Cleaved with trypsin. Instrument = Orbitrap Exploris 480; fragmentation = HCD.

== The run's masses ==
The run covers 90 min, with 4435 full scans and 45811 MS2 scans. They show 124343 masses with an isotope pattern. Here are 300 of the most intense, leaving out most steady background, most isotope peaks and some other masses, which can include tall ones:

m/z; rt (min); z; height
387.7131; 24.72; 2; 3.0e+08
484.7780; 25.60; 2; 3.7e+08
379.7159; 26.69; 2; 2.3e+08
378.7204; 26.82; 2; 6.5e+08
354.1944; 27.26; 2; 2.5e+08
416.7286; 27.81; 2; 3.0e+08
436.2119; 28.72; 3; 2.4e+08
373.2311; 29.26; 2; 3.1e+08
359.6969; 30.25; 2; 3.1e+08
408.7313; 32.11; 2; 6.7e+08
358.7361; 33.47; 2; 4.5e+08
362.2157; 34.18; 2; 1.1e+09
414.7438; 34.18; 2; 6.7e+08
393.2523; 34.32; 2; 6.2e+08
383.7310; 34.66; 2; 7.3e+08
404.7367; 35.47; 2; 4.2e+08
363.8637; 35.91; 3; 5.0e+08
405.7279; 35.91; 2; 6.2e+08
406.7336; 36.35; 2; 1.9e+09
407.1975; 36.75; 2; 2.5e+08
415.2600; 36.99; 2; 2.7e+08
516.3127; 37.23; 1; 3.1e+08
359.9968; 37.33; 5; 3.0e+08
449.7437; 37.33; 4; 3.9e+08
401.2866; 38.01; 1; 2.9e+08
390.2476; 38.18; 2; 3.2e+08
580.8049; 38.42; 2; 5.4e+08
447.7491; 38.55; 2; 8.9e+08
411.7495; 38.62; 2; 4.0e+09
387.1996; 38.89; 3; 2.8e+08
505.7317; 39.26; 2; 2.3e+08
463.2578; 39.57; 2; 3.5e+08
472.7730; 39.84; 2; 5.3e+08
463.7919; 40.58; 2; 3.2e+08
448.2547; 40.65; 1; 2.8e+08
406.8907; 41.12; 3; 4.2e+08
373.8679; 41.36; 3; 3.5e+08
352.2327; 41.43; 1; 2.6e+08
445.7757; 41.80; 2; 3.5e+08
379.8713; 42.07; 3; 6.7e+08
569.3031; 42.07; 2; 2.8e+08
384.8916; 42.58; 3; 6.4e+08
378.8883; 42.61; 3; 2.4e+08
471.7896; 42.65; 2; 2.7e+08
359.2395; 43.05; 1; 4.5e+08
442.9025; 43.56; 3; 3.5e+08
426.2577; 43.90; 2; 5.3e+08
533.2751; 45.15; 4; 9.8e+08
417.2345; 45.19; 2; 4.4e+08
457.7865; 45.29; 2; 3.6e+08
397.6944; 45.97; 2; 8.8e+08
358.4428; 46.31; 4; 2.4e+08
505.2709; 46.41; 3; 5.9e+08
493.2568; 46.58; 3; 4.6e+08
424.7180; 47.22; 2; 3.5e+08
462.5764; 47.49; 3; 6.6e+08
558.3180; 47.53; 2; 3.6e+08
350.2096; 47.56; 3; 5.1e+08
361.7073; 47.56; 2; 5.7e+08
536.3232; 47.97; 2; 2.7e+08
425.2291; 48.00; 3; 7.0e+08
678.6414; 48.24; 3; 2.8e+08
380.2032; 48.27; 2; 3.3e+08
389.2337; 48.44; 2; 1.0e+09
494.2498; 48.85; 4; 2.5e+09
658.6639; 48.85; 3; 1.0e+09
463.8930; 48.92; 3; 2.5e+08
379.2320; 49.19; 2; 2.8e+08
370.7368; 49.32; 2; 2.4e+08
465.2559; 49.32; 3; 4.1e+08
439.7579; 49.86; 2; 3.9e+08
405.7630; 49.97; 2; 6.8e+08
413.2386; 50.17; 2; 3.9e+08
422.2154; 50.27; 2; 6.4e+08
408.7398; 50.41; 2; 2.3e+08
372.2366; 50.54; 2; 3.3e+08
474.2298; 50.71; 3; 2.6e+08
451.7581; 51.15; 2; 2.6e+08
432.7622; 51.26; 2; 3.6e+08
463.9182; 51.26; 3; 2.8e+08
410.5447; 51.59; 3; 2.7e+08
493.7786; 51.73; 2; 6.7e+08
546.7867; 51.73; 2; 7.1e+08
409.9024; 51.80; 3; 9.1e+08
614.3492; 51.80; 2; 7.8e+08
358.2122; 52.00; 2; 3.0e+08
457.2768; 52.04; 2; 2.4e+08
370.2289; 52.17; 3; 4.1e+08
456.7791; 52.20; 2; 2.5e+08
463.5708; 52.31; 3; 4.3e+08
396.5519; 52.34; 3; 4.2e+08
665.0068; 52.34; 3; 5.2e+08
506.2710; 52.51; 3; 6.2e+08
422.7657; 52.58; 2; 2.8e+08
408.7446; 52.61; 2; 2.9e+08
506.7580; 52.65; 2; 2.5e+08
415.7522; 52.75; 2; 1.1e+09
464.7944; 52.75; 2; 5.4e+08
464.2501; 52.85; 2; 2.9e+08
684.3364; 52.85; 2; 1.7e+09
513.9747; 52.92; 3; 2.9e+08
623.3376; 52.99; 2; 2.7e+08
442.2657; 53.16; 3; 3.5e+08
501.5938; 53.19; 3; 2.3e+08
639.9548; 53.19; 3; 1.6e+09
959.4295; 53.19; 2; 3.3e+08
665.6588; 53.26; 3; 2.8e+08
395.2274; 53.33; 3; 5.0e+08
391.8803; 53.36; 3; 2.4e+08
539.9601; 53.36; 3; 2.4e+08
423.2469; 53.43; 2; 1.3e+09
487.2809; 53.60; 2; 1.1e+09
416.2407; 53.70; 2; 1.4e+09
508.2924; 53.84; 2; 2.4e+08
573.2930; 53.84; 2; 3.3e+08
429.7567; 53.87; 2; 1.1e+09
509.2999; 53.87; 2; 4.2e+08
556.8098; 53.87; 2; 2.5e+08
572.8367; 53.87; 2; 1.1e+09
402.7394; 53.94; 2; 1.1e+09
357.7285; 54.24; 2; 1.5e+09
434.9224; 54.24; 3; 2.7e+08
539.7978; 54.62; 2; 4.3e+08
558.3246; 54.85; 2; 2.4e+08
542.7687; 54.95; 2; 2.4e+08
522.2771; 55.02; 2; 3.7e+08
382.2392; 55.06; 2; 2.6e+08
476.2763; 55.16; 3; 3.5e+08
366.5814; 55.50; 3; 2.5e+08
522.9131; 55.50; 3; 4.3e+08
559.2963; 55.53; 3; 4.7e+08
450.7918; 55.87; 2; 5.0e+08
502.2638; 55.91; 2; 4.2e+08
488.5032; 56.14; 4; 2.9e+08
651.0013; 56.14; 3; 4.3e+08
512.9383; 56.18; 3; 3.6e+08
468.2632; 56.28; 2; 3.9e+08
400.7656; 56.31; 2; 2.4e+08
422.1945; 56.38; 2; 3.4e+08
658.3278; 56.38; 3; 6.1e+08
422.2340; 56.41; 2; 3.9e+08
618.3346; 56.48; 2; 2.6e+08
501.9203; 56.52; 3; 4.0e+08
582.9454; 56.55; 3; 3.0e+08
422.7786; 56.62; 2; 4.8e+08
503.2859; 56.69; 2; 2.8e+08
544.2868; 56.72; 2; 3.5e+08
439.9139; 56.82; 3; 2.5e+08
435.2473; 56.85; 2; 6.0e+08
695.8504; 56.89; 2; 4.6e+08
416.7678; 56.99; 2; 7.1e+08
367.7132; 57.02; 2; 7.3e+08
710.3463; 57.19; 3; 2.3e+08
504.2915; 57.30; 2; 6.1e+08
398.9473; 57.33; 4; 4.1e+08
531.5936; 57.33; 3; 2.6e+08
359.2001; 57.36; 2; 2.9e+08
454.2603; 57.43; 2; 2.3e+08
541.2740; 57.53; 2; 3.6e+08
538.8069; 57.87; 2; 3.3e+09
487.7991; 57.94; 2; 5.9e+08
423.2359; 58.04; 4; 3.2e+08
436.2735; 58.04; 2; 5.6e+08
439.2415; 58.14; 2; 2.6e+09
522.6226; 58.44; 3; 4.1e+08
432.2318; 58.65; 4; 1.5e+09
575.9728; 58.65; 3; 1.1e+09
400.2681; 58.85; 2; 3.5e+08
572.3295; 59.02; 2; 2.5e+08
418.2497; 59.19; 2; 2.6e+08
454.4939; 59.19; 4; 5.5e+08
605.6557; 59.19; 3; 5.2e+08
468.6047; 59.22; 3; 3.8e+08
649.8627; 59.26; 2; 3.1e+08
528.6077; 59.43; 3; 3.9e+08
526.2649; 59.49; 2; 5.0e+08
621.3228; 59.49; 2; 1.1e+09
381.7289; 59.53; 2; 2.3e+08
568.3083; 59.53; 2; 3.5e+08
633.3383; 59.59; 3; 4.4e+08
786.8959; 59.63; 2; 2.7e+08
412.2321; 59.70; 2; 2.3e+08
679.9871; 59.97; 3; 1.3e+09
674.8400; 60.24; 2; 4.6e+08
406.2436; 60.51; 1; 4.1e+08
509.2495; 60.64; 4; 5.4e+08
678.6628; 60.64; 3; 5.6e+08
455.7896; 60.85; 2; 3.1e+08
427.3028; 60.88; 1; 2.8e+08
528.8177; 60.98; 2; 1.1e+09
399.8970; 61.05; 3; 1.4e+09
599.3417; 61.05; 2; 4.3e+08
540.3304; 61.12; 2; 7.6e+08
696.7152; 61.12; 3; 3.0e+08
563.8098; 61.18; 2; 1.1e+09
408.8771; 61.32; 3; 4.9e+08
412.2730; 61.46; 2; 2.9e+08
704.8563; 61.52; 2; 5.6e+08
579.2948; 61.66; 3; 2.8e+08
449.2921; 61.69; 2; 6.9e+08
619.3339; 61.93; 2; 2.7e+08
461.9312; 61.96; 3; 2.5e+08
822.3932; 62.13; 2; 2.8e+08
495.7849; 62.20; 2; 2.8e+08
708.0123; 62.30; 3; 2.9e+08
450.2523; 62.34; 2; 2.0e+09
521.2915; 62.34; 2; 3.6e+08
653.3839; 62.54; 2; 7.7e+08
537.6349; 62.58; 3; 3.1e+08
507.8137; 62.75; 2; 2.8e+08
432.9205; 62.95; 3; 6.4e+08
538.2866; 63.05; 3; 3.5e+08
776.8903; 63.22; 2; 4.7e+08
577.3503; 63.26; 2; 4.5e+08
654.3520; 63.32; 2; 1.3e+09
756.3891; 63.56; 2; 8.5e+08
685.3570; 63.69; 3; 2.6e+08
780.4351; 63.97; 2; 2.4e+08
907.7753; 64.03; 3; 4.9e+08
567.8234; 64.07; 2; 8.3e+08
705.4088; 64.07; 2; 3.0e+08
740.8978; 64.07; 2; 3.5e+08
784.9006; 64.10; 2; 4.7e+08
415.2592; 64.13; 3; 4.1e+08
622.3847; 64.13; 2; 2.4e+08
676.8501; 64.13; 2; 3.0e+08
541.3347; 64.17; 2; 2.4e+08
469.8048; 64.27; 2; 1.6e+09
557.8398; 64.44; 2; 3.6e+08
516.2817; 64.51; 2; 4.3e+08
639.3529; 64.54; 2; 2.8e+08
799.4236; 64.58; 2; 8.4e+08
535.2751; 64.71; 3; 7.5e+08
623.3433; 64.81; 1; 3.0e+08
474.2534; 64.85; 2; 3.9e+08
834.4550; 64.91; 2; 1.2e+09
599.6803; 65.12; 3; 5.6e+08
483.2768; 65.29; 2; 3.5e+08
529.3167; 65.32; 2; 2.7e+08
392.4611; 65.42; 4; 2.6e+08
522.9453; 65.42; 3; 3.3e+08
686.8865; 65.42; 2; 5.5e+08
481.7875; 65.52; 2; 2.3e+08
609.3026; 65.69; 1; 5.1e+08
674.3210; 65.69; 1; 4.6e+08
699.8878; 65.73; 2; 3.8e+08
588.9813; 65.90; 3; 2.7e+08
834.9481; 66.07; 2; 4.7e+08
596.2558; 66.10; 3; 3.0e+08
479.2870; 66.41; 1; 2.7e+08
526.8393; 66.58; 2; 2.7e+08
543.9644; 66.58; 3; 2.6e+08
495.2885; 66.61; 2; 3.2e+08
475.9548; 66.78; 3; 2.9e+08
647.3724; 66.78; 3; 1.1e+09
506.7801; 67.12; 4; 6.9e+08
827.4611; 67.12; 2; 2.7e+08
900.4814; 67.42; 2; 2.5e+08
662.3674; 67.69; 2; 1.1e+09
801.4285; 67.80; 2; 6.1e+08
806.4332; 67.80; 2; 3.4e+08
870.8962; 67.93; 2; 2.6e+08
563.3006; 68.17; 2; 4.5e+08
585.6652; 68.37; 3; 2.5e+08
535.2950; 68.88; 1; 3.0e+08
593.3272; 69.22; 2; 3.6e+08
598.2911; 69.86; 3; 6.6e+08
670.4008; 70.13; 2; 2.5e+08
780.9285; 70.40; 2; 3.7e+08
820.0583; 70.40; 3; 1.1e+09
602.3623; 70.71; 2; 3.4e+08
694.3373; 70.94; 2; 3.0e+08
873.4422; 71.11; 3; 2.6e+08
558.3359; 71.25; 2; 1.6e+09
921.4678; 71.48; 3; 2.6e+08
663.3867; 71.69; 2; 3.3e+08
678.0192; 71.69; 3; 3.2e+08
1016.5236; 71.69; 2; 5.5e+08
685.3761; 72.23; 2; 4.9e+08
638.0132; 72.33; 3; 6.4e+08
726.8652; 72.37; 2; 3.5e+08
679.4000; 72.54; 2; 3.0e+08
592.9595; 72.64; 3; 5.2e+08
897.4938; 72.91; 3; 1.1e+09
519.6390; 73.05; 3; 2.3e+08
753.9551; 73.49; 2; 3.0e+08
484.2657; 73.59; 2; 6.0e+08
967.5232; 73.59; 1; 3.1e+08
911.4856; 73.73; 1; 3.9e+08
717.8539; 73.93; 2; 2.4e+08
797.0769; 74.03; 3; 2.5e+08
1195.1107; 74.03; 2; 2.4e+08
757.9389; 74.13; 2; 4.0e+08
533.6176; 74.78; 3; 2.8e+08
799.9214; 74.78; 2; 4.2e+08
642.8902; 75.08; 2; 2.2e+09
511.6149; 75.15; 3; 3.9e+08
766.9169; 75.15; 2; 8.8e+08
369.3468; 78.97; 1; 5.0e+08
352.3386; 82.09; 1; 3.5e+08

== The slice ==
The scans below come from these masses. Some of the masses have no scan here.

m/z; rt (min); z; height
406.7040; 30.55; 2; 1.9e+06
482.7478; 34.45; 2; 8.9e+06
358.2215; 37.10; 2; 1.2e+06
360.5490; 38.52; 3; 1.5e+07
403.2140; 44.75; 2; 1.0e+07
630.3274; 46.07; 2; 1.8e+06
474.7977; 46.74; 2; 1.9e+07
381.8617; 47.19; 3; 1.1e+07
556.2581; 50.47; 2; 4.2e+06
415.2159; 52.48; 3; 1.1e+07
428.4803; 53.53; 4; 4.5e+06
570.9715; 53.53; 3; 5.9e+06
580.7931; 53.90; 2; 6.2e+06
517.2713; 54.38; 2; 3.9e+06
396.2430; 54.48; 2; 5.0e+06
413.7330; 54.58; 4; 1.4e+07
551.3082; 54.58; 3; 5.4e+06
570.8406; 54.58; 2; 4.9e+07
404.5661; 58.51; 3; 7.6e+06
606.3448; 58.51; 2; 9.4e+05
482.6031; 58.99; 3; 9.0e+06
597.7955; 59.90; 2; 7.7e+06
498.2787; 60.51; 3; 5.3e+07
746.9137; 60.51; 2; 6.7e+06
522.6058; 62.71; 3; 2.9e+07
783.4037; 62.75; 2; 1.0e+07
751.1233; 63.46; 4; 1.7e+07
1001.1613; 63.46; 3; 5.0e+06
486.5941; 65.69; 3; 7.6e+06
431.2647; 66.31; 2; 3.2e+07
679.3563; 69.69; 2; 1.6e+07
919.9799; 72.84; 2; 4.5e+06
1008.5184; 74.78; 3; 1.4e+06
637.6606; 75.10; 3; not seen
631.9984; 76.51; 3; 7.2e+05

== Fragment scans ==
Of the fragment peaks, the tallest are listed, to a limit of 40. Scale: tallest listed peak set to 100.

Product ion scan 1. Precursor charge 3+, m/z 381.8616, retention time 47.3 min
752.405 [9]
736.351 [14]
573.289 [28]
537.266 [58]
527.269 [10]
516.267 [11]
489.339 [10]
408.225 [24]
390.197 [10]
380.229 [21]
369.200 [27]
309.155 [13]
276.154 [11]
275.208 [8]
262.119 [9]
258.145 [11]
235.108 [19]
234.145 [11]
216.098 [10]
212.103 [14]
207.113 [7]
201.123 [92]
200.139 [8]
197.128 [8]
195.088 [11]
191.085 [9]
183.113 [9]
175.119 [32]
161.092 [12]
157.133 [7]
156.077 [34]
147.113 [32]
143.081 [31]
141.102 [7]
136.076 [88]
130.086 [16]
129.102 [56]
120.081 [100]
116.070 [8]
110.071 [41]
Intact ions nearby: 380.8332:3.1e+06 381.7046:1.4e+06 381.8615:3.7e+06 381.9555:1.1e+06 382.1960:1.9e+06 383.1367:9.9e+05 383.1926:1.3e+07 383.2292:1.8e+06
Best candidate: PPNVYGFGHR (prob. 99%)
Explained peaks: 120.08 imm F | 136.08 imm Y | 110.07 imm H | 175.12 y1 | 573.29 y5 | 369.20 y3 | 408.23 b4 | 380.23 a4 | 212.10 int. PN | 736.35 y6 | 309.16 b3 | 516.27 y4 | 195.09 int. GH | 262.12 int. GFG

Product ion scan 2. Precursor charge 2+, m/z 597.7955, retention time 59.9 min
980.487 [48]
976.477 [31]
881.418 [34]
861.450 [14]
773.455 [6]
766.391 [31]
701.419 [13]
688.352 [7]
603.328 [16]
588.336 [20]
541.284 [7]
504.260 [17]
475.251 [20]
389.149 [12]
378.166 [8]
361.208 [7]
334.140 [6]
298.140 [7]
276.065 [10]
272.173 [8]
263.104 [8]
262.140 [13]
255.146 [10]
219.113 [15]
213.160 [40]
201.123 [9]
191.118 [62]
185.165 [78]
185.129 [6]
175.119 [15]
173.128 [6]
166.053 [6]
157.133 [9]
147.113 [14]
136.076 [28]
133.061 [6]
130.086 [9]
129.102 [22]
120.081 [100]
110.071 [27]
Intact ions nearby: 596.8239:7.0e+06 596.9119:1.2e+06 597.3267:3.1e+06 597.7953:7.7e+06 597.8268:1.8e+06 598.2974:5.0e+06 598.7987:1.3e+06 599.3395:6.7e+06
Best candidate: AFDC[Carbamidomethyl]LLNVDK (prob. 99%)
Explained peaks: 120.08 imm F | 191.12 a2 | 976.48 y8 | 129.10 y1-H2O | 588.34 y5 | 475.25 y4 | 219.11 b2 | 861.45 y7 | 147.11 y1 | 262.14 y2 | 701.42 y6 | 389.15 int. DC[Carbamidomethyl]L | 276.07 int. DC[Carbamidomethyl] | 130.09 y1-NH3 | 263.10 int. FD | 361.21 y3 | 334.14 b3

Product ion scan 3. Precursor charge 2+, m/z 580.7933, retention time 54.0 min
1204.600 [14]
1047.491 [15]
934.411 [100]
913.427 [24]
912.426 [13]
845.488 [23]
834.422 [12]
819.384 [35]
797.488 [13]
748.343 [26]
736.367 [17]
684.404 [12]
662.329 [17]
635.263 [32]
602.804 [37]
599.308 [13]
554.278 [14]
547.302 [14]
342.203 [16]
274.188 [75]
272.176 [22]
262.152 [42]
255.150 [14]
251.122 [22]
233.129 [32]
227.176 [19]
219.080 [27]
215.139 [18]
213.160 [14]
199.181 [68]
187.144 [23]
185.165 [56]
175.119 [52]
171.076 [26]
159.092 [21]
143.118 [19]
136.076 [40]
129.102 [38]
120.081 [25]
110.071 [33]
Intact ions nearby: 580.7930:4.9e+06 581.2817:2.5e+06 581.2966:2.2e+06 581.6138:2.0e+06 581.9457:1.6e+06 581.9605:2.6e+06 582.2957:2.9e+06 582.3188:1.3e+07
Best candidate: LLDALEEDSR (prob. 99%)
Explained peaks: 934.41 y8 | 199.18 a2 | 175.12 y1 | 262.15 y2 | 819.38 y7 | 635.26 y5 | 748.34 y6 | 227.18 b2 | 342.20 b3 | 1047.49 y9

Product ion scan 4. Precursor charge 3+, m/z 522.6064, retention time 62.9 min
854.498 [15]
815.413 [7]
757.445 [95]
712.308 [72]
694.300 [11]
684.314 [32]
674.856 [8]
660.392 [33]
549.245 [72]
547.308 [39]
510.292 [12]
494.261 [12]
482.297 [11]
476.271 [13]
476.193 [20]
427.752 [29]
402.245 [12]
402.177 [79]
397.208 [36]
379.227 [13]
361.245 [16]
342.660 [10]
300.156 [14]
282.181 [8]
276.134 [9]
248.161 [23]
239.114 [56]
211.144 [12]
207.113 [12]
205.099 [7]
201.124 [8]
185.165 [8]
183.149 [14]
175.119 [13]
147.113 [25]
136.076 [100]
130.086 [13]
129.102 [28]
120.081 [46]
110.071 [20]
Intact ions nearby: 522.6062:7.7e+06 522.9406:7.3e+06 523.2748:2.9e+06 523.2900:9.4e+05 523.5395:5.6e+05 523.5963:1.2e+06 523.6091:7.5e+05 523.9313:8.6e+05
Best candidate: THYFYPPLADLTK (prob. 99%)
Explained peaks: 136.08 imm Y | 757.45 y7 | 402.18 b3 | 549.25 b4 | 712.31 b5 | 239.11 b2 | 120.08 imm F | 547.31 y5 | 397.21 int. PLAD | 660.39 y6 | 684.31 a5 | 427.75 y8²⁺ | 129.10 y1-H2O | 147.11 y1 | 248.16 y2 | 110.07 imm H | 361.25 y3 | 854.50 y8 | 183.15 int. PL-CO | 300.16 int. LAD | 476.27 y4 | 379.23 y7²⁺ | 130.09 y1-NH3 | 494.26 int. PPLAD | 211.14 int. PL | 510.29 int. PLADL | 694.30 b5-H2O | 282.18 int. PLA

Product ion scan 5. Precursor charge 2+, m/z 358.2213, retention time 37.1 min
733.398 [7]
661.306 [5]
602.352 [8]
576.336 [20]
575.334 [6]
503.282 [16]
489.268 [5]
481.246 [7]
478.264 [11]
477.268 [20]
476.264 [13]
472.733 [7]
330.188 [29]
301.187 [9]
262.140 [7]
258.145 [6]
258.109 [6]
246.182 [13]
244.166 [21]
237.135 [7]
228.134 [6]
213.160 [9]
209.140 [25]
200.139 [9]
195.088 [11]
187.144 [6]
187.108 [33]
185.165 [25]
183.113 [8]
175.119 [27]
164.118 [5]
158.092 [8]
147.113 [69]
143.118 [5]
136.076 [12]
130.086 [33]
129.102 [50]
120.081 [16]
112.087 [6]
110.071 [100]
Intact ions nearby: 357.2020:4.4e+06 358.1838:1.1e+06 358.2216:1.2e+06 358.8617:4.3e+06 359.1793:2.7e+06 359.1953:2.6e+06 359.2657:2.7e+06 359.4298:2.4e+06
Best candidate: IVDAAVK (prob. 90%)
Explained peaks: 147.11 y1 | 129.10 y1-H2O | 130.09 y1-NH3 | 185.17 a2 | 503.28 y5 | 246.18 y2 | 213.16 b2 | 602.35 y6 | 258.11 int. DAA

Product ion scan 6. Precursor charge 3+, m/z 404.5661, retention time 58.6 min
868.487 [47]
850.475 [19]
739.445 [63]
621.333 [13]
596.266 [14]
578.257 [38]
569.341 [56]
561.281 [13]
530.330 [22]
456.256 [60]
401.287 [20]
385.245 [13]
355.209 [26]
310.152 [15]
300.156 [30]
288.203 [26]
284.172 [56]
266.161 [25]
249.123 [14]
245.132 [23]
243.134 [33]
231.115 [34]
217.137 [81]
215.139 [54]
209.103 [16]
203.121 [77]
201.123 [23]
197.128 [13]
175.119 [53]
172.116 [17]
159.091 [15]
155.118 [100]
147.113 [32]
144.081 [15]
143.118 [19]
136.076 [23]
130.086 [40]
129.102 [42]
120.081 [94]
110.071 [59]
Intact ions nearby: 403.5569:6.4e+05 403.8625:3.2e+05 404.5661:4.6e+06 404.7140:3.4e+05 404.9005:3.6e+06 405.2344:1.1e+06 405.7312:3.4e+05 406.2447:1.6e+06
Best candidate: VMLEGILTAHK (prob. 99%)
Explained peaks: 203.12 a2 | 739.45 y7 | 456.26 y4 | 110.07 imm H | 284.17 y2 | 569.34 y5 | 868.49 y8 | 129.10 y1-H2O | 130.09 y1-NH3 | 231.12 b2 | 147.11 y1 | 300.16 int. LEG | 355.21 y3 | 266.16 y2-H2O | 850.48 y8-H2O | 310.15 int. TAH | 385.25 int. GILT

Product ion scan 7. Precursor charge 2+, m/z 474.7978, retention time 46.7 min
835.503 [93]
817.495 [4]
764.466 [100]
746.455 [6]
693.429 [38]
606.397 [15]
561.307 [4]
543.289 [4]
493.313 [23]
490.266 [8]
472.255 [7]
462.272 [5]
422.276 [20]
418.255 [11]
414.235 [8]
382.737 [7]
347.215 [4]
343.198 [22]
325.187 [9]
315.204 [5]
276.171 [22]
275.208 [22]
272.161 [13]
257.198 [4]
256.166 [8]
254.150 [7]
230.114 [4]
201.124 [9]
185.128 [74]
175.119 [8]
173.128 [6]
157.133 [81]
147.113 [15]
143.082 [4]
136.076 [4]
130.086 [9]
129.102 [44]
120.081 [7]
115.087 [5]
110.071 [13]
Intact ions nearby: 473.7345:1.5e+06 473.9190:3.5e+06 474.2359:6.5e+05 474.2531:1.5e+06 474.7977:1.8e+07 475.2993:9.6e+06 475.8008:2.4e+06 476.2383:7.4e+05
Best candidate: IAASLAFKK (prob. 99%)
Explained peaks: 764.47 y7 | 835.50 y8 | 157.13 a2 | 185.13 b2 | 129.10 y1-H2O | 693.43 y6 | 493.31 y4 | 275.21 y2 | 343.20 b4 | 276.17 int. FK | 422.28 y3 | 147.11 y1 | 606.40 y5 | 272.16 int. ASL | 418.26 y8²⁺ | 201.12 int. SL | 325.19 b4-H2O | 130.09 y1-NH3 | 256.17 b3 | 382.74 y7²⁺ | 120.08 imm F | 254.15 int. ASL-H2O | 173.13 int. SL-CO | 746.46 y7-H2O | 115.09 int. AA-CO | 315.20 a4 | 817.50 y8-H2O | 143.08 int. AA | 257.20 y2-H2O | 347.22 y6²⁺ | 230.11 int. AAS

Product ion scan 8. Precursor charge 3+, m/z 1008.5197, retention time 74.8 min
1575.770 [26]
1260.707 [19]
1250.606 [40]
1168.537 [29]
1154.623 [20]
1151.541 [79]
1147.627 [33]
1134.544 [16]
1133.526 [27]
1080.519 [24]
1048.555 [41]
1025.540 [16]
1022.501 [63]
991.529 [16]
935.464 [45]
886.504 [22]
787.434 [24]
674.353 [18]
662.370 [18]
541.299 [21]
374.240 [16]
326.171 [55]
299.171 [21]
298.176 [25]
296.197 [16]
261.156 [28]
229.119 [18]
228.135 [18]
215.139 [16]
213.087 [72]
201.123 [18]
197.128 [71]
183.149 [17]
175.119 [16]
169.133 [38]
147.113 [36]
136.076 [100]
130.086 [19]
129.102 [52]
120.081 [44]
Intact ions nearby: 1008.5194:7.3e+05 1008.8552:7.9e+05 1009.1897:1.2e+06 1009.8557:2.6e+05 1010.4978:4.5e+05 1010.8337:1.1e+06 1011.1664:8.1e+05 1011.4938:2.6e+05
Best candidate: LGQIDFLVQGTLYPDIVESGTDTAETIK (prob. 90%)
Explained peaks: 136.08 imm Y | 1151.54 y11 | 213.09 int. PD | 197.13 int. TL-H2O | 1022.50 y10 | 326.17 int. PDI | 129.10 y1-H2O | 935.46 y9 | 120.08 imm F | 1250.61 y12 | 147.11 y1 | 1133.53 y11-H2O | 1575.77 y15 | 787.43 b7 | 886.50 b8 | 299.17 b3 | 1154.62 b11-H2O | 130.09 y1-NH3 | 662.37 y6 | 201.12 int. ID-CO | 674.35 b6 | 229.12 int. ID | 228.14 int. VQ | 215.14 int. TL

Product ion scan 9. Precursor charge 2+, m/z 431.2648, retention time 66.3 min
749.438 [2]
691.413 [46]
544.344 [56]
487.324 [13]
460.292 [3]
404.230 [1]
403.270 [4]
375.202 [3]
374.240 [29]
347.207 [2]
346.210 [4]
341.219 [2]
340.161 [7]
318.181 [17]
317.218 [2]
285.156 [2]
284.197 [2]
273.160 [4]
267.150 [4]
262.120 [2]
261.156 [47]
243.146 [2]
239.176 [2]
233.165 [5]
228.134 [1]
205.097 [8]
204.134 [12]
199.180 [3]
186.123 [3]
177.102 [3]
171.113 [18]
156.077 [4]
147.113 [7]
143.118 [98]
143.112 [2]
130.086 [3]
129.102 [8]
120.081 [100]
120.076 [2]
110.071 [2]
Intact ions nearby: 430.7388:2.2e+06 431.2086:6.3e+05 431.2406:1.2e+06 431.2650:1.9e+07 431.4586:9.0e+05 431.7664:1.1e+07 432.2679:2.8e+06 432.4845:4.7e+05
Best candidate: GLFGLIGGK (prob. 99%)
Explained peaks: 120.08 imm F | 143.12 a2 | 544.34 y6 | 261.16 y3 | 691.41 y7 | 374.24 y4 | 171.11 b2 | 318.18 b3 | 487.32 y5 | 204.13 y2 | 205.10 int. FG | 129.10 y1-H2O | 147.11 y1 | 346.21 y7²⁺ | 375.20 b4 | 186.12 y2-H2O | 130.09 y1-NH3 | 177.10 int. FG-CO | 347.21 a4 | 341.22 int. GLIG | 284.20 int. GLI | 243.15 y3-H2O | 228.13 int. IGG

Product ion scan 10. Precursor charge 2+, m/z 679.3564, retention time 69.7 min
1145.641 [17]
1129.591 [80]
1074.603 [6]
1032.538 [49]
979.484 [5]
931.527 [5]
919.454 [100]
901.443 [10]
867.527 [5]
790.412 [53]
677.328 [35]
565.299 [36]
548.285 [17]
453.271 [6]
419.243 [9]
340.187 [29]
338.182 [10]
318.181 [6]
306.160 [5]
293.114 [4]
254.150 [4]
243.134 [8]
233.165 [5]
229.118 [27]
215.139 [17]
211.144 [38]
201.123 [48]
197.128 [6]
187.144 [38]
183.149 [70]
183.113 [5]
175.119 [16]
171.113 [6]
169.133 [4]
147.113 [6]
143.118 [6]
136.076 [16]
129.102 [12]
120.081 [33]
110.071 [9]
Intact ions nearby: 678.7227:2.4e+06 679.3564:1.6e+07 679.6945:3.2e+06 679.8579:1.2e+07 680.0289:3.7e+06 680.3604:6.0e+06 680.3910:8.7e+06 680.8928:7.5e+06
Best candidate: VEPLELEELMR (prob. 99%)
Explained peaks: 919.45 y7 | 1129.59 y9 | 183.15 int. PL-CO | 790.41 y6 | 1032.54 y8 | 201.12 a2 | 211.14 int. PL | 565.30 y9²⁺ | 677.33 y5 | 340.19 int. EPL | 229.12 b2 | 548.29 y4 | 215.14 int. LE-CO | 175.12 y1 | 901.44 y7-H2O | 419.24 y3 | 243.13 int. LE | 453.27 int. PLEL | 306.16 y2

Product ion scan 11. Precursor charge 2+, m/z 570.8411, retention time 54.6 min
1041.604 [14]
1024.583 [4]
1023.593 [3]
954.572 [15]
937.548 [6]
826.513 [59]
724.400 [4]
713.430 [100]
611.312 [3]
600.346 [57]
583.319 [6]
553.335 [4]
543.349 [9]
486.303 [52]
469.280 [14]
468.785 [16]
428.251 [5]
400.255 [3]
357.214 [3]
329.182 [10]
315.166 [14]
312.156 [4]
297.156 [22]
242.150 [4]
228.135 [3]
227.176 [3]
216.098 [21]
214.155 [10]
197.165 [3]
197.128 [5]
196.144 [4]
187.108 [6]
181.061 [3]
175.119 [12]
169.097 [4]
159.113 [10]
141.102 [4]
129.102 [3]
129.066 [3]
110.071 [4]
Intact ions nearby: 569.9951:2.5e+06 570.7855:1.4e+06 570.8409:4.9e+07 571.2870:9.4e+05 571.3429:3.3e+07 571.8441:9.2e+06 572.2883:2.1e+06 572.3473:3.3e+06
Best candidate: VSQLLNPTLR (prob. 50%); or VSQILNPTLR (prob. 50%)
I/L variants: identical fragment masses.
Explained peaks for the first candidate: 713.43 y6 | 826.51 y7 | 600.35 y5 | 486.30 y4 | 297.16 b3-H2O | 216.10 int. SQ | 468.79 y8-H2O²⁺ | 954.57 y8 | 315.17 b3 | 469.28 y4-NH3 | 1041.60 y9 | 175.12 y1 | 214.16 int. QL-CO | 159.11 a2 | 329.18 int. SQL | 583.32 y5-NH3 | 937.55 y8-NH3 | 187.11 b2 | 428.25 b4 | 1024.58 y9-NH3 | 169.10 b2-H2O | 242.15 int. QL | 228.14 int. LN | 400.26 a4 | 1023.59 y9-H2O | 227.18 int. LL | 357.21 y6²⁺

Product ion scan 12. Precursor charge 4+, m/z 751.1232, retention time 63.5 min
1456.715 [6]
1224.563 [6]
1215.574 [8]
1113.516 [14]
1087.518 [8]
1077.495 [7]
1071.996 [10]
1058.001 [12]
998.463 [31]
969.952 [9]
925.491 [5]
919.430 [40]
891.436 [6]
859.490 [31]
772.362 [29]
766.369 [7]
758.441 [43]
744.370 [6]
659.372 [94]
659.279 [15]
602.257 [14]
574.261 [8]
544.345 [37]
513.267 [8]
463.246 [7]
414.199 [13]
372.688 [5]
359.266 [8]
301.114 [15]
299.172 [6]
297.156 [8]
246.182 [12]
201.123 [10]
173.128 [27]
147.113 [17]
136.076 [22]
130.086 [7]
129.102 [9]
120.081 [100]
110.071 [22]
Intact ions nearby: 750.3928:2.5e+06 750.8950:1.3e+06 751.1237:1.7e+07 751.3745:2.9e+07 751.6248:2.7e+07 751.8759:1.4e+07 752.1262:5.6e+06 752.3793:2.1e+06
Best candidate: YDSVHGIFPAQIQHTEDGFTVDGQLVK (prob. 99%)
Explained peaks: 120.08 imm F | 659.37 y6 | 758.44 y7 | 919.43 b8 | 544.35 y5 | 998.46 b18²⁺ | 859.49 y8 | 772.36 b7 | 173.13 int. TV-CO | 136.08 imm Y | 110.07 imm H | 147.11 y1 | 659.28 b6 | 301.11 int. DGQ | 1113.52 b20-H2O²⁺ | 602.26 b5 | 414.20 int. DGQL | 246.18 y2 | 1072.00 b19²⁺ | 201.12 int. TV | 969.95 b17²⁺ | 129.10 y1-H2O | 1087.52 b10 | 359.27 y3 | 1215.57 b11 | 574.26 a5 | 297.16 int. PAQ | 130.09 y1-NH3 | 1456.72 b13 | 299.17 int. GQL | 891.44 a8 | 744.37 a7

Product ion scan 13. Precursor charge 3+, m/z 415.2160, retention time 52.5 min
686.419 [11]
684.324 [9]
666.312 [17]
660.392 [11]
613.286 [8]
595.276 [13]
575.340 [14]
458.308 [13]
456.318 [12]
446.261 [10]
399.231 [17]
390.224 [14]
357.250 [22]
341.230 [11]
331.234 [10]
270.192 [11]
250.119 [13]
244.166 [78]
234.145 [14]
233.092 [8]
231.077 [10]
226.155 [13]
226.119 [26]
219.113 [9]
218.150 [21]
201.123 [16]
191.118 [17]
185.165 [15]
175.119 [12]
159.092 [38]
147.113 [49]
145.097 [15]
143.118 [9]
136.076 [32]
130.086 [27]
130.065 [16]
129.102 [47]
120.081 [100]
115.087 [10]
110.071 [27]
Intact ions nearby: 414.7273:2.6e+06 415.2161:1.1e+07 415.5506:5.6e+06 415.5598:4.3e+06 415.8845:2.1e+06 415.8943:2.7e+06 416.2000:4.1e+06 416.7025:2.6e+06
Best candidate: NDKDEWVLPK (prob. 90%)
Explained peaks: 244.17 y2 | 147.11 y1 | 129.10 y1-H2O | 159.09 imm W | 130.09 y1-NH3 | 357.25 y3 | 226.16 y2-H2O | 456.32 y4

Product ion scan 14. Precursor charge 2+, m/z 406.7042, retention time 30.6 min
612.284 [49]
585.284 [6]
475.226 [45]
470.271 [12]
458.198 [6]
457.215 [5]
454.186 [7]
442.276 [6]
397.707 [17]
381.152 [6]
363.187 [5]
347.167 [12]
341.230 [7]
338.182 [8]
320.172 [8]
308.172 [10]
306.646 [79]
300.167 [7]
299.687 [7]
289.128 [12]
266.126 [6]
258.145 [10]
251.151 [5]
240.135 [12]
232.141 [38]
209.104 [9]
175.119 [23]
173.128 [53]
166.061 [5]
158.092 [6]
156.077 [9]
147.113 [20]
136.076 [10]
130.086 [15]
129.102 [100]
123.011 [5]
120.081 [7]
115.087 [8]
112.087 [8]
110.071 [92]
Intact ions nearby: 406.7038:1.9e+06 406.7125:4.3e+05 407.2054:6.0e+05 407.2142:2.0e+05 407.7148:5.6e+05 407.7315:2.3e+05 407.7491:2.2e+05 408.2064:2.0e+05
Best candidate: SIHQDGR (prob. 99%)
Explained peaks: 110.07 imm H | 306.65 y5²⁺ | 173.13 a2 | 612.28 y5 | 475.23 y4 | 232.14 y2 | 175.12 y1 | 347.17 y3 | 338.18 b3 | 112.09 imm R-NH3 | 320.17 b3-H2O | 158.09 y1-NH3 | 266.13 int. HQ | 381.15 int. HQD | 458.20 y4-NH3 | 251.15 int. IH | 363.19 y6²⁺ | 457.22 y4-H2O

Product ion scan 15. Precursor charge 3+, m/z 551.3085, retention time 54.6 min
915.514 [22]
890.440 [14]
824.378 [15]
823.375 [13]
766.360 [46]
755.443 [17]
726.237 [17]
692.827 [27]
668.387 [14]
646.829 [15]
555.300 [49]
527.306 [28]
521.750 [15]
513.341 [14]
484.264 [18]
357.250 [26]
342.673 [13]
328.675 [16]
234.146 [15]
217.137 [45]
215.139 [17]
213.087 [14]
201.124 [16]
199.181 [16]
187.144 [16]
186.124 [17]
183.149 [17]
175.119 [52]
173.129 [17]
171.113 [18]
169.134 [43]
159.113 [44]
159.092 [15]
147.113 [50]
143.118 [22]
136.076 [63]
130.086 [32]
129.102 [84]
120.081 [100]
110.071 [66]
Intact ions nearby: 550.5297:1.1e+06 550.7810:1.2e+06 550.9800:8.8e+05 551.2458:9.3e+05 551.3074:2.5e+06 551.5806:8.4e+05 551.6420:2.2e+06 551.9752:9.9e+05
Best candidate: LMELDHDTIVKPLK (prob. 60%)
Explained peaks: 129.10 y1-H2O | 110.07 imm H | 147.11 y1 | 217.14 a2 | 130.09 y1-NH3 | 357.25 y3

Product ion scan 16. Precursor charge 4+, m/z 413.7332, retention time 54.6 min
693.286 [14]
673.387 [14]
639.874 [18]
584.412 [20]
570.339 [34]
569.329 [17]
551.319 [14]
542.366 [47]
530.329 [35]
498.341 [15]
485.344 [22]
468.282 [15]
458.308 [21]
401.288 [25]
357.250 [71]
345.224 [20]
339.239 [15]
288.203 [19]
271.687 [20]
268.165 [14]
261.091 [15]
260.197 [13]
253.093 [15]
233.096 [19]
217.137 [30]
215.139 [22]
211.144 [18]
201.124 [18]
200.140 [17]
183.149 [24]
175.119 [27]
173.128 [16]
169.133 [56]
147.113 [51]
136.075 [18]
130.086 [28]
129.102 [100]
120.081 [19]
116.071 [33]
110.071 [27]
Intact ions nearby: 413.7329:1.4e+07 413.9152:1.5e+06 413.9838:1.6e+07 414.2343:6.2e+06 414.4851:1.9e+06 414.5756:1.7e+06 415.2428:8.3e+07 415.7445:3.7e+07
Best candidate: LMELDHDTIVKPLK (prob. 90%)
Explained peaks: 129.10 y1-H2O | 357.25 y3 | 147.11 y1 | 217.14 a2 | 130.09 y1-NH3 | 110.07 imm H | 485.34 y4 | 584.41 y5 | 639.87 y11²⁺ | 339.24 y3-H2O | 260.20 y2

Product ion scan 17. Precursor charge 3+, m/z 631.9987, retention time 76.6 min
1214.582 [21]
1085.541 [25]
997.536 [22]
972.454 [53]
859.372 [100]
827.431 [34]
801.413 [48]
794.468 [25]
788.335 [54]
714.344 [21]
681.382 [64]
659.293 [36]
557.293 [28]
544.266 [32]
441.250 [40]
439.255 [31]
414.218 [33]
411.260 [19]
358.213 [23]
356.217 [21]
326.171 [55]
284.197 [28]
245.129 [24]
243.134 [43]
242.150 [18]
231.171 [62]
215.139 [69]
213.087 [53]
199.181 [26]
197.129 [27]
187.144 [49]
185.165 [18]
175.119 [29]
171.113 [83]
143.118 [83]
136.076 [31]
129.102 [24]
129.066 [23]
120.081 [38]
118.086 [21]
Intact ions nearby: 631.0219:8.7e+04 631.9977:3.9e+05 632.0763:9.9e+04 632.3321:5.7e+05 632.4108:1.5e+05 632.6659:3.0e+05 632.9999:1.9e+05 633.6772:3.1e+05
Best candidate: GAPDLIIEILAEDTMHR (prob. 99%)
Explained peaks: 859.37 y7 | 681.38 int. PDLIIE | 326.17 int. PDL | 788.34 y6 | 972.45 y8 | 659.29 y5 | 544.27 y4 | 439.26 int. PDLI | 175.12 y1 | 1085.54 y9 | 129.07 b2 | 1214.58 y10 | 356.22 int. IIE

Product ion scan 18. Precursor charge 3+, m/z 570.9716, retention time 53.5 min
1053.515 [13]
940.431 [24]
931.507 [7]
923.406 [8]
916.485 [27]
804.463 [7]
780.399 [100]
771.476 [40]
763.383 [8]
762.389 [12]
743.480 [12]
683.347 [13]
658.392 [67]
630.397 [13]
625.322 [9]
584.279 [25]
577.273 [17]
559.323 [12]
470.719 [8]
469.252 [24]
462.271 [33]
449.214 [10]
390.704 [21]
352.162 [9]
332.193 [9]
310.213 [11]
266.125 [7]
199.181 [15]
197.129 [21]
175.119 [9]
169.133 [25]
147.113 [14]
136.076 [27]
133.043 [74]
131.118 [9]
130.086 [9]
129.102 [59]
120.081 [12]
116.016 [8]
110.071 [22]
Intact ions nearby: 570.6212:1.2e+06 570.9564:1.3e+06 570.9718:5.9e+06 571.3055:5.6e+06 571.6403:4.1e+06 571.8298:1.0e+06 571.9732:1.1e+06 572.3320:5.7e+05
Best candidate: KYGLPVLC[Carbamidomethyl]PVDHQGK (prob. 99%)
Explained peaks: 780.40 y7 | 133.04 imm C(cam) | 658.39 b6 | 129.10 y1-H2O | 771.48 b7 | 462.27 b4 | 136.08 imm Y | 169.13 int. PV-CO | 584.28 y5 | 469.25 y4 | 940.43 y8 | 110.07 imm H | 390.70 y7²⁺ | 197.13 int. PV | 577.27 int. PVDHQ | 147.11 y1 | 683.35 y6 | 630.40 a6 | 1053.52 y9 | 559.32 b5 | 743.48 a7 | 762.39 y7-H2O | 310.21 int. LPV | 449.21 int. PVDH | 332.19 y3 | 625.32 y11²⁺ | 130.09 y1-NH3 | 352.16 int. VDH | 470.72 y8²⁺ | 923.41 y8-NH3 | 931.51 b8 | 266.13 int. HQ

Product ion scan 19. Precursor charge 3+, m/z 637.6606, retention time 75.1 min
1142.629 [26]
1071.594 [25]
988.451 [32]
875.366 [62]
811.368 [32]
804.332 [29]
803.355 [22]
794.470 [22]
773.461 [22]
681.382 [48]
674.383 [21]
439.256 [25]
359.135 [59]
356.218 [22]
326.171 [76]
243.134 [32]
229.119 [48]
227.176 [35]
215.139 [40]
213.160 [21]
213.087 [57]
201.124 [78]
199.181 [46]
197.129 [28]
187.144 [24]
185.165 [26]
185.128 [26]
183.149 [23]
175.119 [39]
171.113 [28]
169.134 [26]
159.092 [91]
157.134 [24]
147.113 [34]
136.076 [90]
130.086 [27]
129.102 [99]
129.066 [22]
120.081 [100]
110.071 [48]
Best candidate: GAPDLIIEILAEDTM[Oxidation]HR as its M+1 isotope (prob. 80%)
Explained peaks: 875.37 y7 | 110.07 imm H | 175.12 y1 | 811.37 y7-CH4SO | 988.45 y8 | 804.33 y6 | 129.07 b2

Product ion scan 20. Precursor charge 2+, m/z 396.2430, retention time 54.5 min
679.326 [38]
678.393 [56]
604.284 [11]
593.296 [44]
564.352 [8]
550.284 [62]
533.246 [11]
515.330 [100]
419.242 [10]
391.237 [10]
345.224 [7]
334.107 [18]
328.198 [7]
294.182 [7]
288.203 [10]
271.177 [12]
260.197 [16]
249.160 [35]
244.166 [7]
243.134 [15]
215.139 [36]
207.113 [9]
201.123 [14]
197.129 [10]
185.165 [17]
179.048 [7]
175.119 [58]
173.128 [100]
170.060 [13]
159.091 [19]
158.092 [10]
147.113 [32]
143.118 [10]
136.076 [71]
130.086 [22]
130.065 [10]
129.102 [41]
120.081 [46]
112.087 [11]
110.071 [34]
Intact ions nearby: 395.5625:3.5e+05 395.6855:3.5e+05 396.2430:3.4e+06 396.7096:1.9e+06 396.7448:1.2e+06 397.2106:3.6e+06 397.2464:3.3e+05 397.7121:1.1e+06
Best candidate: IYGLIGR (prob. 85%); or IYGLLGR (prob. 5%); or IYGLGIR (prob. 5%)
Explained peaks for the first candidate: 515.33 y5 | 136.08 imm Y | 175.12 y1 | 678.39 y6 | 249.16 a2 | 112.09 imm R-NH3 | 158.09 y1-NH3 | 345.22 y3 | 328.20 y3-NH3

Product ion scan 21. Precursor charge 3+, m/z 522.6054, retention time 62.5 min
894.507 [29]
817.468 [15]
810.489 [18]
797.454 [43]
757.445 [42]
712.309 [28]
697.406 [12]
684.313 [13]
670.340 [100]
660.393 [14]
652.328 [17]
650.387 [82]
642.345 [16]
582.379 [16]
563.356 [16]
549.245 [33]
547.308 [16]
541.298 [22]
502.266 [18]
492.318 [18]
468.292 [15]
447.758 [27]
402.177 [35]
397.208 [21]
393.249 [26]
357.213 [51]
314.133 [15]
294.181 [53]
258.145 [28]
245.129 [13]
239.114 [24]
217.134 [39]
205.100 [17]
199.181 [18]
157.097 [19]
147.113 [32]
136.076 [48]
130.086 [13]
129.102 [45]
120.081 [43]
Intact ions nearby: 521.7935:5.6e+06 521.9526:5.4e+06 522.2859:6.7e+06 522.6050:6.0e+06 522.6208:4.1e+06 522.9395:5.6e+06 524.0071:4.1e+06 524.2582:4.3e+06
Same precursor as scan 4 and at about the same time. Shared peaks include that scan's b2, b3, b4, b5, y1, y5, y6 and y7.
Best candidate: THYFYPPLADLTK (prob. 99%)
Explained peaks: 136.08 imm Y | 129.10 y1-H2O | 120.08 imm F | 757.45 y7 | 402.18 b3 | 549.25 b4 | 147.11 y1 | 712.31 b5 | 239.11 b2 | 397.21 int. PLAD | 547.31 y5 | 660.39 y6 | 684.31 a5 | 130.09 y1-NH3
Apparently also in the isolation window: KIDPSEPFSAVVFK [z=3] - 294.18 y2 | 357.21 b3 | 393.25 y3 | 492.32 y4 | 541.30 b5 | 563.36 y5 | 650.39 y6 | 670.34 b6 | 797.45 y7 | 894.51 y8

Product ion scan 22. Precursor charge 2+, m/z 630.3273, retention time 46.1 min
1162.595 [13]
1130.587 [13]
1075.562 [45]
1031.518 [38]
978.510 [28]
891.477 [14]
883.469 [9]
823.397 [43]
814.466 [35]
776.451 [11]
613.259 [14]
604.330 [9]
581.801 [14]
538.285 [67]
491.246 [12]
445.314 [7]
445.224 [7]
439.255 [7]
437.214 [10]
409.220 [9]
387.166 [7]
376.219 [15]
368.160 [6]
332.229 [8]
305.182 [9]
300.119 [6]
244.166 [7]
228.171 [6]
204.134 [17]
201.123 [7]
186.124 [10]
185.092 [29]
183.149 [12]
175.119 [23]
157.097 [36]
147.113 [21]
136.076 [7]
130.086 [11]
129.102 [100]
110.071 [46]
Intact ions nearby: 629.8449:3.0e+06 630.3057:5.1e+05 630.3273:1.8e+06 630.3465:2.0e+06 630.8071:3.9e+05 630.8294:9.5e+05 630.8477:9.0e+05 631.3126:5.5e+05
Best candidate: PSPSDTTEIGKK (prob. 98%)
Explained peaks: 129.10 y1-H2O | 538.29 y10²⁺ | 1075.56 y10 | 157.10 a2 | 185.09 b2 | 978.51 y9 | 147.11 y1 | 581.80 y11²⁺ | 891.48 y8 | 1162.60 y11 | 776.45 y7 | 130.09 y1-NH3 | 332.23 y3 | 445.31 y4 | 300.12 int. PSD

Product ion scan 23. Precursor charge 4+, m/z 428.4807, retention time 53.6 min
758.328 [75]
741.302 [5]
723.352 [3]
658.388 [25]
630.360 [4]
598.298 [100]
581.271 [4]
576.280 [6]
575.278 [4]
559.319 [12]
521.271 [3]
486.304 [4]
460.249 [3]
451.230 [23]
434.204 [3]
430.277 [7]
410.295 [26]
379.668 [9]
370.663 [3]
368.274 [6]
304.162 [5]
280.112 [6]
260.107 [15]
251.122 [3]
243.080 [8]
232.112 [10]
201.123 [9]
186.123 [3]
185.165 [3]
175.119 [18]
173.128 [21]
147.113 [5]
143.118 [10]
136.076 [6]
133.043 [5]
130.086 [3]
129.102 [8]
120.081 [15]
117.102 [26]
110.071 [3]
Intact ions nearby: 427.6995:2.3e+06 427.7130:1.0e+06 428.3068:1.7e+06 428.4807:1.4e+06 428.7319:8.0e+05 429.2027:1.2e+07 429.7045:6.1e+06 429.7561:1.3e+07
Same neutral mass as scan 18, in a different charge state and at about the same time. Shared peaks include that scan's b5, b6 and y1.
Best candidate: KYGLPVLC[Carbamidomethyl]PVDHQGK (prob. 60%)
Explained peaks: 658.39 b6 | 559.32 b5 | 129.10 y1-H2O | 136.08 imm Y | 133.04 imm C(cam) | 147.11 y1 | 110.07 imm H | 130.09 y1-NH3 | 186.12 y2-H2O

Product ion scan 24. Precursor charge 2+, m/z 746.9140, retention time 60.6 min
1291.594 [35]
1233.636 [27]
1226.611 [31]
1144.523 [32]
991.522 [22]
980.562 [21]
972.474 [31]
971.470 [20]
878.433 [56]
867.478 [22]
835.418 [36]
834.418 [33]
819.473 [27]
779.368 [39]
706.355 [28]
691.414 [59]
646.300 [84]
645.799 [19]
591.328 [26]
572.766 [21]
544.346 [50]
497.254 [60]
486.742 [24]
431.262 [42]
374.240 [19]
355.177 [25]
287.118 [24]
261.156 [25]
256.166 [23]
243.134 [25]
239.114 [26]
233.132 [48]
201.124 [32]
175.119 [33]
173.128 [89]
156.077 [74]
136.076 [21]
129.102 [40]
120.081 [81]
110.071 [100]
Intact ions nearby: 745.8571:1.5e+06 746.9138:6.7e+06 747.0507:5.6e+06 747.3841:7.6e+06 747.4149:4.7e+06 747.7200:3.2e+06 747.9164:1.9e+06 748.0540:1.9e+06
Best candidate: AALEQLELKPIMH (prob. 99%)
Explained peaks: 110.07 imm H | 156.08 y1 | 497.25 y4 | 287.12 y2 | 256.17 b3 | 867.48 y7 | 980.56 y8

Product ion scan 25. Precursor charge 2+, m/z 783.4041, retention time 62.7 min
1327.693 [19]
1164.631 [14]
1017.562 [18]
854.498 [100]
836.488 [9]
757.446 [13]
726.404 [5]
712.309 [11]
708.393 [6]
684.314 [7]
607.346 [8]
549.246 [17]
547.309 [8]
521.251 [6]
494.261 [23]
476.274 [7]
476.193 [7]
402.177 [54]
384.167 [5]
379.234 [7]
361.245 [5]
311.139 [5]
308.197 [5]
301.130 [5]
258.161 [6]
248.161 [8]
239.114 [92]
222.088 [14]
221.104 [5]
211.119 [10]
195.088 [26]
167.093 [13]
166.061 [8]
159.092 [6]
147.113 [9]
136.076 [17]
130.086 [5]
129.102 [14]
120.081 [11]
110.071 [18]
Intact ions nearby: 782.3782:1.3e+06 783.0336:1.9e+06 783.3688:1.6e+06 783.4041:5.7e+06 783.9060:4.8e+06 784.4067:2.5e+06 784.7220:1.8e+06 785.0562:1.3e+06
The same neutral mass as scan 21, at another charge and at about the same time. Recurring here: that scan's b2, b3, b4, b5, y1, y5 and y7.
Best candidate: THYFYPPLADLTK (prob. 99%)
Explained peaks: 854.50 y8 | 239.11 b2 | 402.18 b3 | 494.26 int. PPLAD | 1327.69 y11 | 110.07 imm H | 1017.56 y9 | 136.08 imm Y | 549.25 b4 | 129.10 y1-H2O | 1164.63 y10 | 757.45 y7 | 120.08 imm F | 712.31 b5 | 211.12 a2 | 147.11 y1 | 836.49 y8-H2O | 547.31 y5 | 607.35 int. PPLADL | 248.16 y2 | 379.23 int. PPLA | 684.31 a5 | 476.27 y4 | 521.25 a4 | 301.13 int. HY | 308.20 int. PPL | 384.17 b3-H2O | 130.09 y1-NH3 | 361.25 y3 | 311.14 int. YF | 221.10 b2-H2O

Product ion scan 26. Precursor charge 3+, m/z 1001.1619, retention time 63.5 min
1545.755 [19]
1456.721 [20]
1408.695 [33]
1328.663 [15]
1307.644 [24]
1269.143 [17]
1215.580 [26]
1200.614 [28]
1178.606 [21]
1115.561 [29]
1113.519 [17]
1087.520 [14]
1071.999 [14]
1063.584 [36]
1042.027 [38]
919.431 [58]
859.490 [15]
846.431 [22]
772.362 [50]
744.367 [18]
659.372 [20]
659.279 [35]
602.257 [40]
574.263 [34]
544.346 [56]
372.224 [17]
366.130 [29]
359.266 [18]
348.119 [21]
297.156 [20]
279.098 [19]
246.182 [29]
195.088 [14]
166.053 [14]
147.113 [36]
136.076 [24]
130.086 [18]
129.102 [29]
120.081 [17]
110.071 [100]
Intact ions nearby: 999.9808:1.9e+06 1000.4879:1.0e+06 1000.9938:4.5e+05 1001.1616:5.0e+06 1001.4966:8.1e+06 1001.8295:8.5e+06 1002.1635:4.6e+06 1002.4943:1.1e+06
The same neutral mass as scan 12, in a different charge state and at about the same time. Recurring here: that scan's b13, b19²⁺, y1, y2, y3, y5, y6 and y8.
Best candidate: YDSVHGIFPAQIQHTEDGFTVDGQLVK (prob. 99%)
Explained peaks: 110.07 imm H | 919.43 b8 | 544.35 y5 | 772.36 b7 | 602.26 b5 | 1042.03 y19²⁺ | 147.11 y1 | 1063.58 y10 | 659.28 b6 | 574.26 a5 | 1408.70 y13 | 246.18 y2 | 1115.56 y20²⁺ | 366.13 b3 | 129.10 y1-H2O | 1200.61 y22²⁺ | 1215.58 b11 | 136.08 imm Y | 1307.64 y12 | 1178.61 y11 | 348.12 b3-H2O | 297.16 int. PAQ | 1456.72 b13 | 659.37 y6 | 279.10 b2 | 1545.76 y14 | 130.09 y1-NH3 | 359.27 y3 | 744.37 a7 | 120.08 imm F | 1113.52 b20-H2O²⁺ | 1269.14 y23²⁺ | 1328.66 b12 | 859.49 y8 | 195.09 int. HG | 1072.00 b19²⁺ | 1087.52 b10

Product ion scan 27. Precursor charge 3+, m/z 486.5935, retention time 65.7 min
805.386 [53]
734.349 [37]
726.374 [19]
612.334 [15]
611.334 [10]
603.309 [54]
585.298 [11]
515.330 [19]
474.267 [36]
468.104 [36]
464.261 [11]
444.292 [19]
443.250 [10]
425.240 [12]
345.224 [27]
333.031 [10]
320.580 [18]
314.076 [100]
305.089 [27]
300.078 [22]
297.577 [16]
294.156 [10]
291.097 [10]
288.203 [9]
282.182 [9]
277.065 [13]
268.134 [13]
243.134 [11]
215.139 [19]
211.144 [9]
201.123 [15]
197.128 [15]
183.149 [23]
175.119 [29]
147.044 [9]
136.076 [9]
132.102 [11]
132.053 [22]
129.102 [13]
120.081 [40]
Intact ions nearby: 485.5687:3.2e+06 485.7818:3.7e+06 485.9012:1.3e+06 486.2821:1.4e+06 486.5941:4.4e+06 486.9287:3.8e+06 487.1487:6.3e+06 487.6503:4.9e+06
Best candidate: none found

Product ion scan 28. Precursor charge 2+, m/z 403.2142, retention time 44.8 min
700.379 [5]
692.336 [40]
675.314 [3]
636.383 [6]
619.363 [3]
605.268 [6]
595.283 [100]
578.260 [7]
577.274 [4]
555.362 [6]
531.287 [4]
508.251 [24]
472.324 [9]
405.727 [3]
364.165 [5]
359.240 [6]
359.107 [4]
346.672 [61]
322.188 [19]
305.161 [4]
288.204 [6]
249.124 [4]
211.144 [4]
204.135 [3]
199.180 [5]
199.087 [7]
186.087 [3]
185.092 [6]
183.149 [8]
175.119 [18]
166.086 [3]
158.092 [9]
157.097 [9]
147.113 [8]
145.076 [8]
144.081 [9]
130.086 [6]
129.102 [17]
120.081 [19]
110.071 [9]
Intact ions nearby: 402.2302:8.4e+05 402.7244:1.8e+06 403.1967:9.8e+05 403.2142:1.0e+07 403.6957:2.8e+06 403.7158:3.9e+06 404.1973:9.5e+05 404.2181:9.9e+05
Best candidate: LPSGEFR (prob. 95%)
Explained peaks: 595.28 y5 | 346.67 y6²⁺ | 692.34 y6 | 508.25 y4 | 322.19 y2 | 120.08 imm F | 175.12 y1 | 158.09 y1-NH3 | 157.10 int. PS-CO | 183.15 a2 | 578.26 y5-NH3 | 185.09 int. PS | 211.14 b2 | 577.27 y5-H2O | 305.16 y2-NH3 | 675.31 y6-NH3

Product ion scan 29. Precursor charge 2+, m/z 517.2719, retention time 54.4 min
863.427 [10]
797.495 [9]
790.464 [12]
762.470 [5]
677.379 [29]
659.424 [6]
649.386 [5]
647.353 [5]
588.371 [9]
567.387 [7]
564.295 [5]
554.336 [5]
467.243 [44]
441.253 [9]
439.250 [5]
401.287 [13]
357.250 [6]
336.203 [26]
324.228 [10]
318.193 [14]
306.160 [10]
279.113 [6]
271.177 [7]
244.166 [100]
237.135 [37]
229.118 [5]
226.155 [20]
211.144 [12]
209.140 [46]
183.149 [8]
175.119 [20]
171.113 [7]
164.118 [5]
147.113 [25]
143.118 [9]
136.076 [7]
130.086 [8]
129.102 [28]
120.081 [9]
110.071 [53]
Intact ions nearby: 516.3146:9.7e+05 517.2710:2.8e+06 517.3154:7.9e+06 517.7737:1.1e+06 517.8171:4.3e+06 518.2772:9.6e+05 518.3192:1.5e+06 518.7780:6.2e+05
Best candidate: VASELIDMR (prob. 90%)
Explained peaks: 175.12 y1 | 863.43 y7 | 306.16 y2 | 143.12 a2 | 171.11 b2 | 647.35 y5

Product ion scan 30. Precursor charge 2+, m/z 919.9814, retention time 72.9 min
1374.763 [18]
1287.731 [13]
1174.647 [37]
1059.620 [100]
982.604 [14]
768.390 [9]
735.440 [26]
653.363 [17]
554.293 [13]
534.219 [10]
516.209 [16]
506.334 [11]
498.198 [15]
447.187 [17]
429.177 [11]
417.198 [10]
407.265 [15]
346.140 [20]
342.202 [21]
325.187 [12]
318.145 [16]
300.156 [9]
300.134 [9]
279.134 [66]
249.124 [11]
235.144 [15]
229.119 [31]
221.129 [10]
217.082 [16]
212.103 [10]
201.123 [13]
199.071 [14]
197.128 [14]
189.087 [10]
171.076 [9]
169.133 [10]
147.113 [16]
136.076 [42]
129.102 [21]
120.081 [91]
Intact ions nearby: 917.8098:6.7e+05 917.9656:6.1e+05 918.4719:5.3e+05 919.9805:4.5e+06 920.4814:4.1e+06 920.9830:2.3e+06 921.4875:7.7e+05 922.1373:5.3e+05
Best candidate: ESFTSLDPNITQVFLK (prob. 99%)
Explained peaks: 1059.62 y9 | 120.08 imm F | 1174.65 y10 | 229.12 int. LD | 735.44 y6 | 129.10 y1-H2O | 346.14 b3-H2O | 1374.76 y12 | 447.19 b4-H2O | 653.36 int. PNITQV | 147.11 y1 | 217.08 b2 | 407.27 y3 | 199.07 b2-H2O | 201.12 int. SL | 1287.73 y11 | 554.29 int. PNITQ | 325.19 int. PNI | 506.33 y4 | 249.12 int. FT | 417.20 int. TSLD | 212.10 int. PN | 189.09 a2 | 221.13 int. FT-CO | 534.22 b5-H2O

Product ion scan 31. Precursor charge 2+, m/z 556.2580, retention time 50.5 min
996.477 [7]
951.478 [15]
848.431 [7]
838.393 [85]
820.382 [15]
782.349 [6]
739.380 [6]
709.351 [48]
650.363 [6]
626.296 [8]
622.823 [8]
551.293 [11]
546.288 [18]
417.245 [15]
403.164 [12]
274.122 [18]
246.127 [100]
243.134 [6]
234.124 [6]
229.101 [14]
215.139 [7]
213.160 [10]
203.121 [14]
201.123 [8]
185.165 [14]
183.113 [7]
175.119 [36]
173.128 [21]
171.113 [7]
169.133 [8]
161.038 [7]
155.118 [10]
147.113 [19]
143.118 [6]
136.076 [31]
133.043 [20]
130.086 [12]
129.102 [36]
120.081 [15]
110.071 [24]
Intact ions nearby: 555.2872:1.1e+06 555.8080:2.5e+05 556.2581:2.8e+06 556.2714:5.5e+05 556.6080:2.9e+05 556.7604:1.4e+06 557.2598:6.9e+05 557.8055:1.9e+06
Best candidate: C[Carbamidomethyl]LEYEIER (prob. 99%)
Explained peaks: 246.13 a2 | 838.39 y6 | 709.35 y5 | 175.12 y1 | 136.08 imm Y | 133.04 a1 | 274.12 b2 | 546.29 y4 | 951.48 y7 | 820.38 y6-H2O | 417.25 y3 | 403.16 b3 | 215.14 int. LE-CO | 243.13 int. LE

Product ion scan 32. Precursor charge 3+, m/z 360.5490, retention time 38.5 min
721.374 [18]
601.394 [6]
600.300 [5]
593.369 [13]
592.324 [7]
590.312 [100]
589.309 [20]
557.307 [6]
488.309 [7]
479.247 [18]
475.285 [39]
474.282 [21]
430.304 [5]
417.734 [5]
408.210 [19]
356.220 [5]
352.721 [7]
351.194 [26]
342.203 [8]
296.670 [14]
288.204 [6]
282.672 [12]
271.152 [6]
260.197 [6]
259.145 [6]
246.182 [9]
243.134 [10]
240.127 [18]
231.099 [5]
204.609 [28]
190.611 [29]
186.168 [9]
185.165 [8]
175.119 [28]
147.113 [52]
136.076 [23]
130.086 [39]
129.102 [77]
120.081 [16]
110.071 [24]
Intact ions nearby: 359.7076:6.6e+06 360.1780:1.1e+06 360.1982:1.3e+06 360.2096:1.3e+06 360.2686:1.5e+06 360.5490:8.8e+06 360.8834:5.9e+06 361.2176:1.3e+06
Best candidate: RGGHAIELVK (prob. 99%)
Explained peaks: 129.10 y1-H2O | 147.11 y1 | 130.09 y1-NH3 | 204.61 b4²⁺ | 110.07 imm H | 408.21 b4 | 479.25 b5 | 721.37 b7 | 240.13 b5²⁺ | 296.67 b6²⁺ | 246.18 y2 | 342.20 int. ELV | 488.31 y4 | 271.15 b3 | 601.39 y5 | 417.73 b8²⁺ | 356.22 int. IEL

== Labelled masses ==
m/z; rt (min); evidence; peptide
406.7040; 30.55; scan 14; SIHQDGR
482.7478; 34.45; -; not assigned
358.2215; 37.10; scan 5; IVDAAVK
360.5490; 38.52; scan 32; RGGHAIELVK
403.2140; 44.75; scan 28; LPSGEFR
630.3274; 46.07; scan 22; PSPSDTTEIGKK
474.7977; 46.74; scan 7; IAASLAFKK
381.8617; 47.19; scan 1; PPNVYGFGHR
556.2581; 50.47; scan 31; C[Carbamidomethyl]LEYEIER
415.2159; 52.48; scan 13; NDKDEWVLPK
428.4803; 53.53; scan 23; KYGLPVLC[Carbamidomethyl]PVDHQGK (uncertain)
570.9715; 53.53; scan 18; KYGLPVLC[Carbamidomethyl]PVDHQGK
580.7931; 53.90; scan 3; LLDALEEDSR
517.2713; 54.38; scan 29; VASELIDMR
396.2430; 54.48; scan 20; IYGLIGR
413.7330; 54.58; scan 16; LMELDHDTIVKPLK
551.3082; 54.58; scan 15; LMELDHDTIVKPLK (uncertain)
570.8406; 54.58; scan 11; VSQLLNPTLR (I or L uncertain)
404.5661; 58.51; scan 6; VMLEGILTAHK
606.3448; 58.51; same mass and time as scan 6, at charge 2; VMLEGILTAHK
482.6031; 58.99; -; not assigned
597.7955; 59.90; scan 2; AFDC[Carbamidomethyl]LLNVDK
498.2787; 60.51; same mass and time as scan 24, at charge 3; AALEQLELKPIMH
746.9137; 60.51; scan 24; AALEQLELKPIMH
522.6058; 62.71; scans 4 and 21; THYFYPPLADLTK
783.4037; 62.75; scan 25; THYFYPPLADLTK
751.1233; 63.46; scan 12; YDSVHGIFPAQIQHTEDGFTVDGQLVK
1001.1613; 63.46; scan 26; YDSVHGIFPAQIQHTEDGFTVDGQLVK
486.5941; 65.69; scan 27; not assigned
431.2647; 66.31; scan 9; GLFGLIGGK
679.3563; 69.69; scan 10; VEPLELEELMR
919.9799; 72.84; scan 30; ESFTSLDPNITQVFLK
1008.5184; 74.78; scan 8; LGQIDFLVQGTLYPDIVESGTDTAETIK
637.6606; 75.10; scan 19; GAPDLIIEILAEDTM[Oxidation]HR as its M+1 isotope (uncertain)
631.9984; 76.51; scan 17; GAPDLIIEILAEDTMHR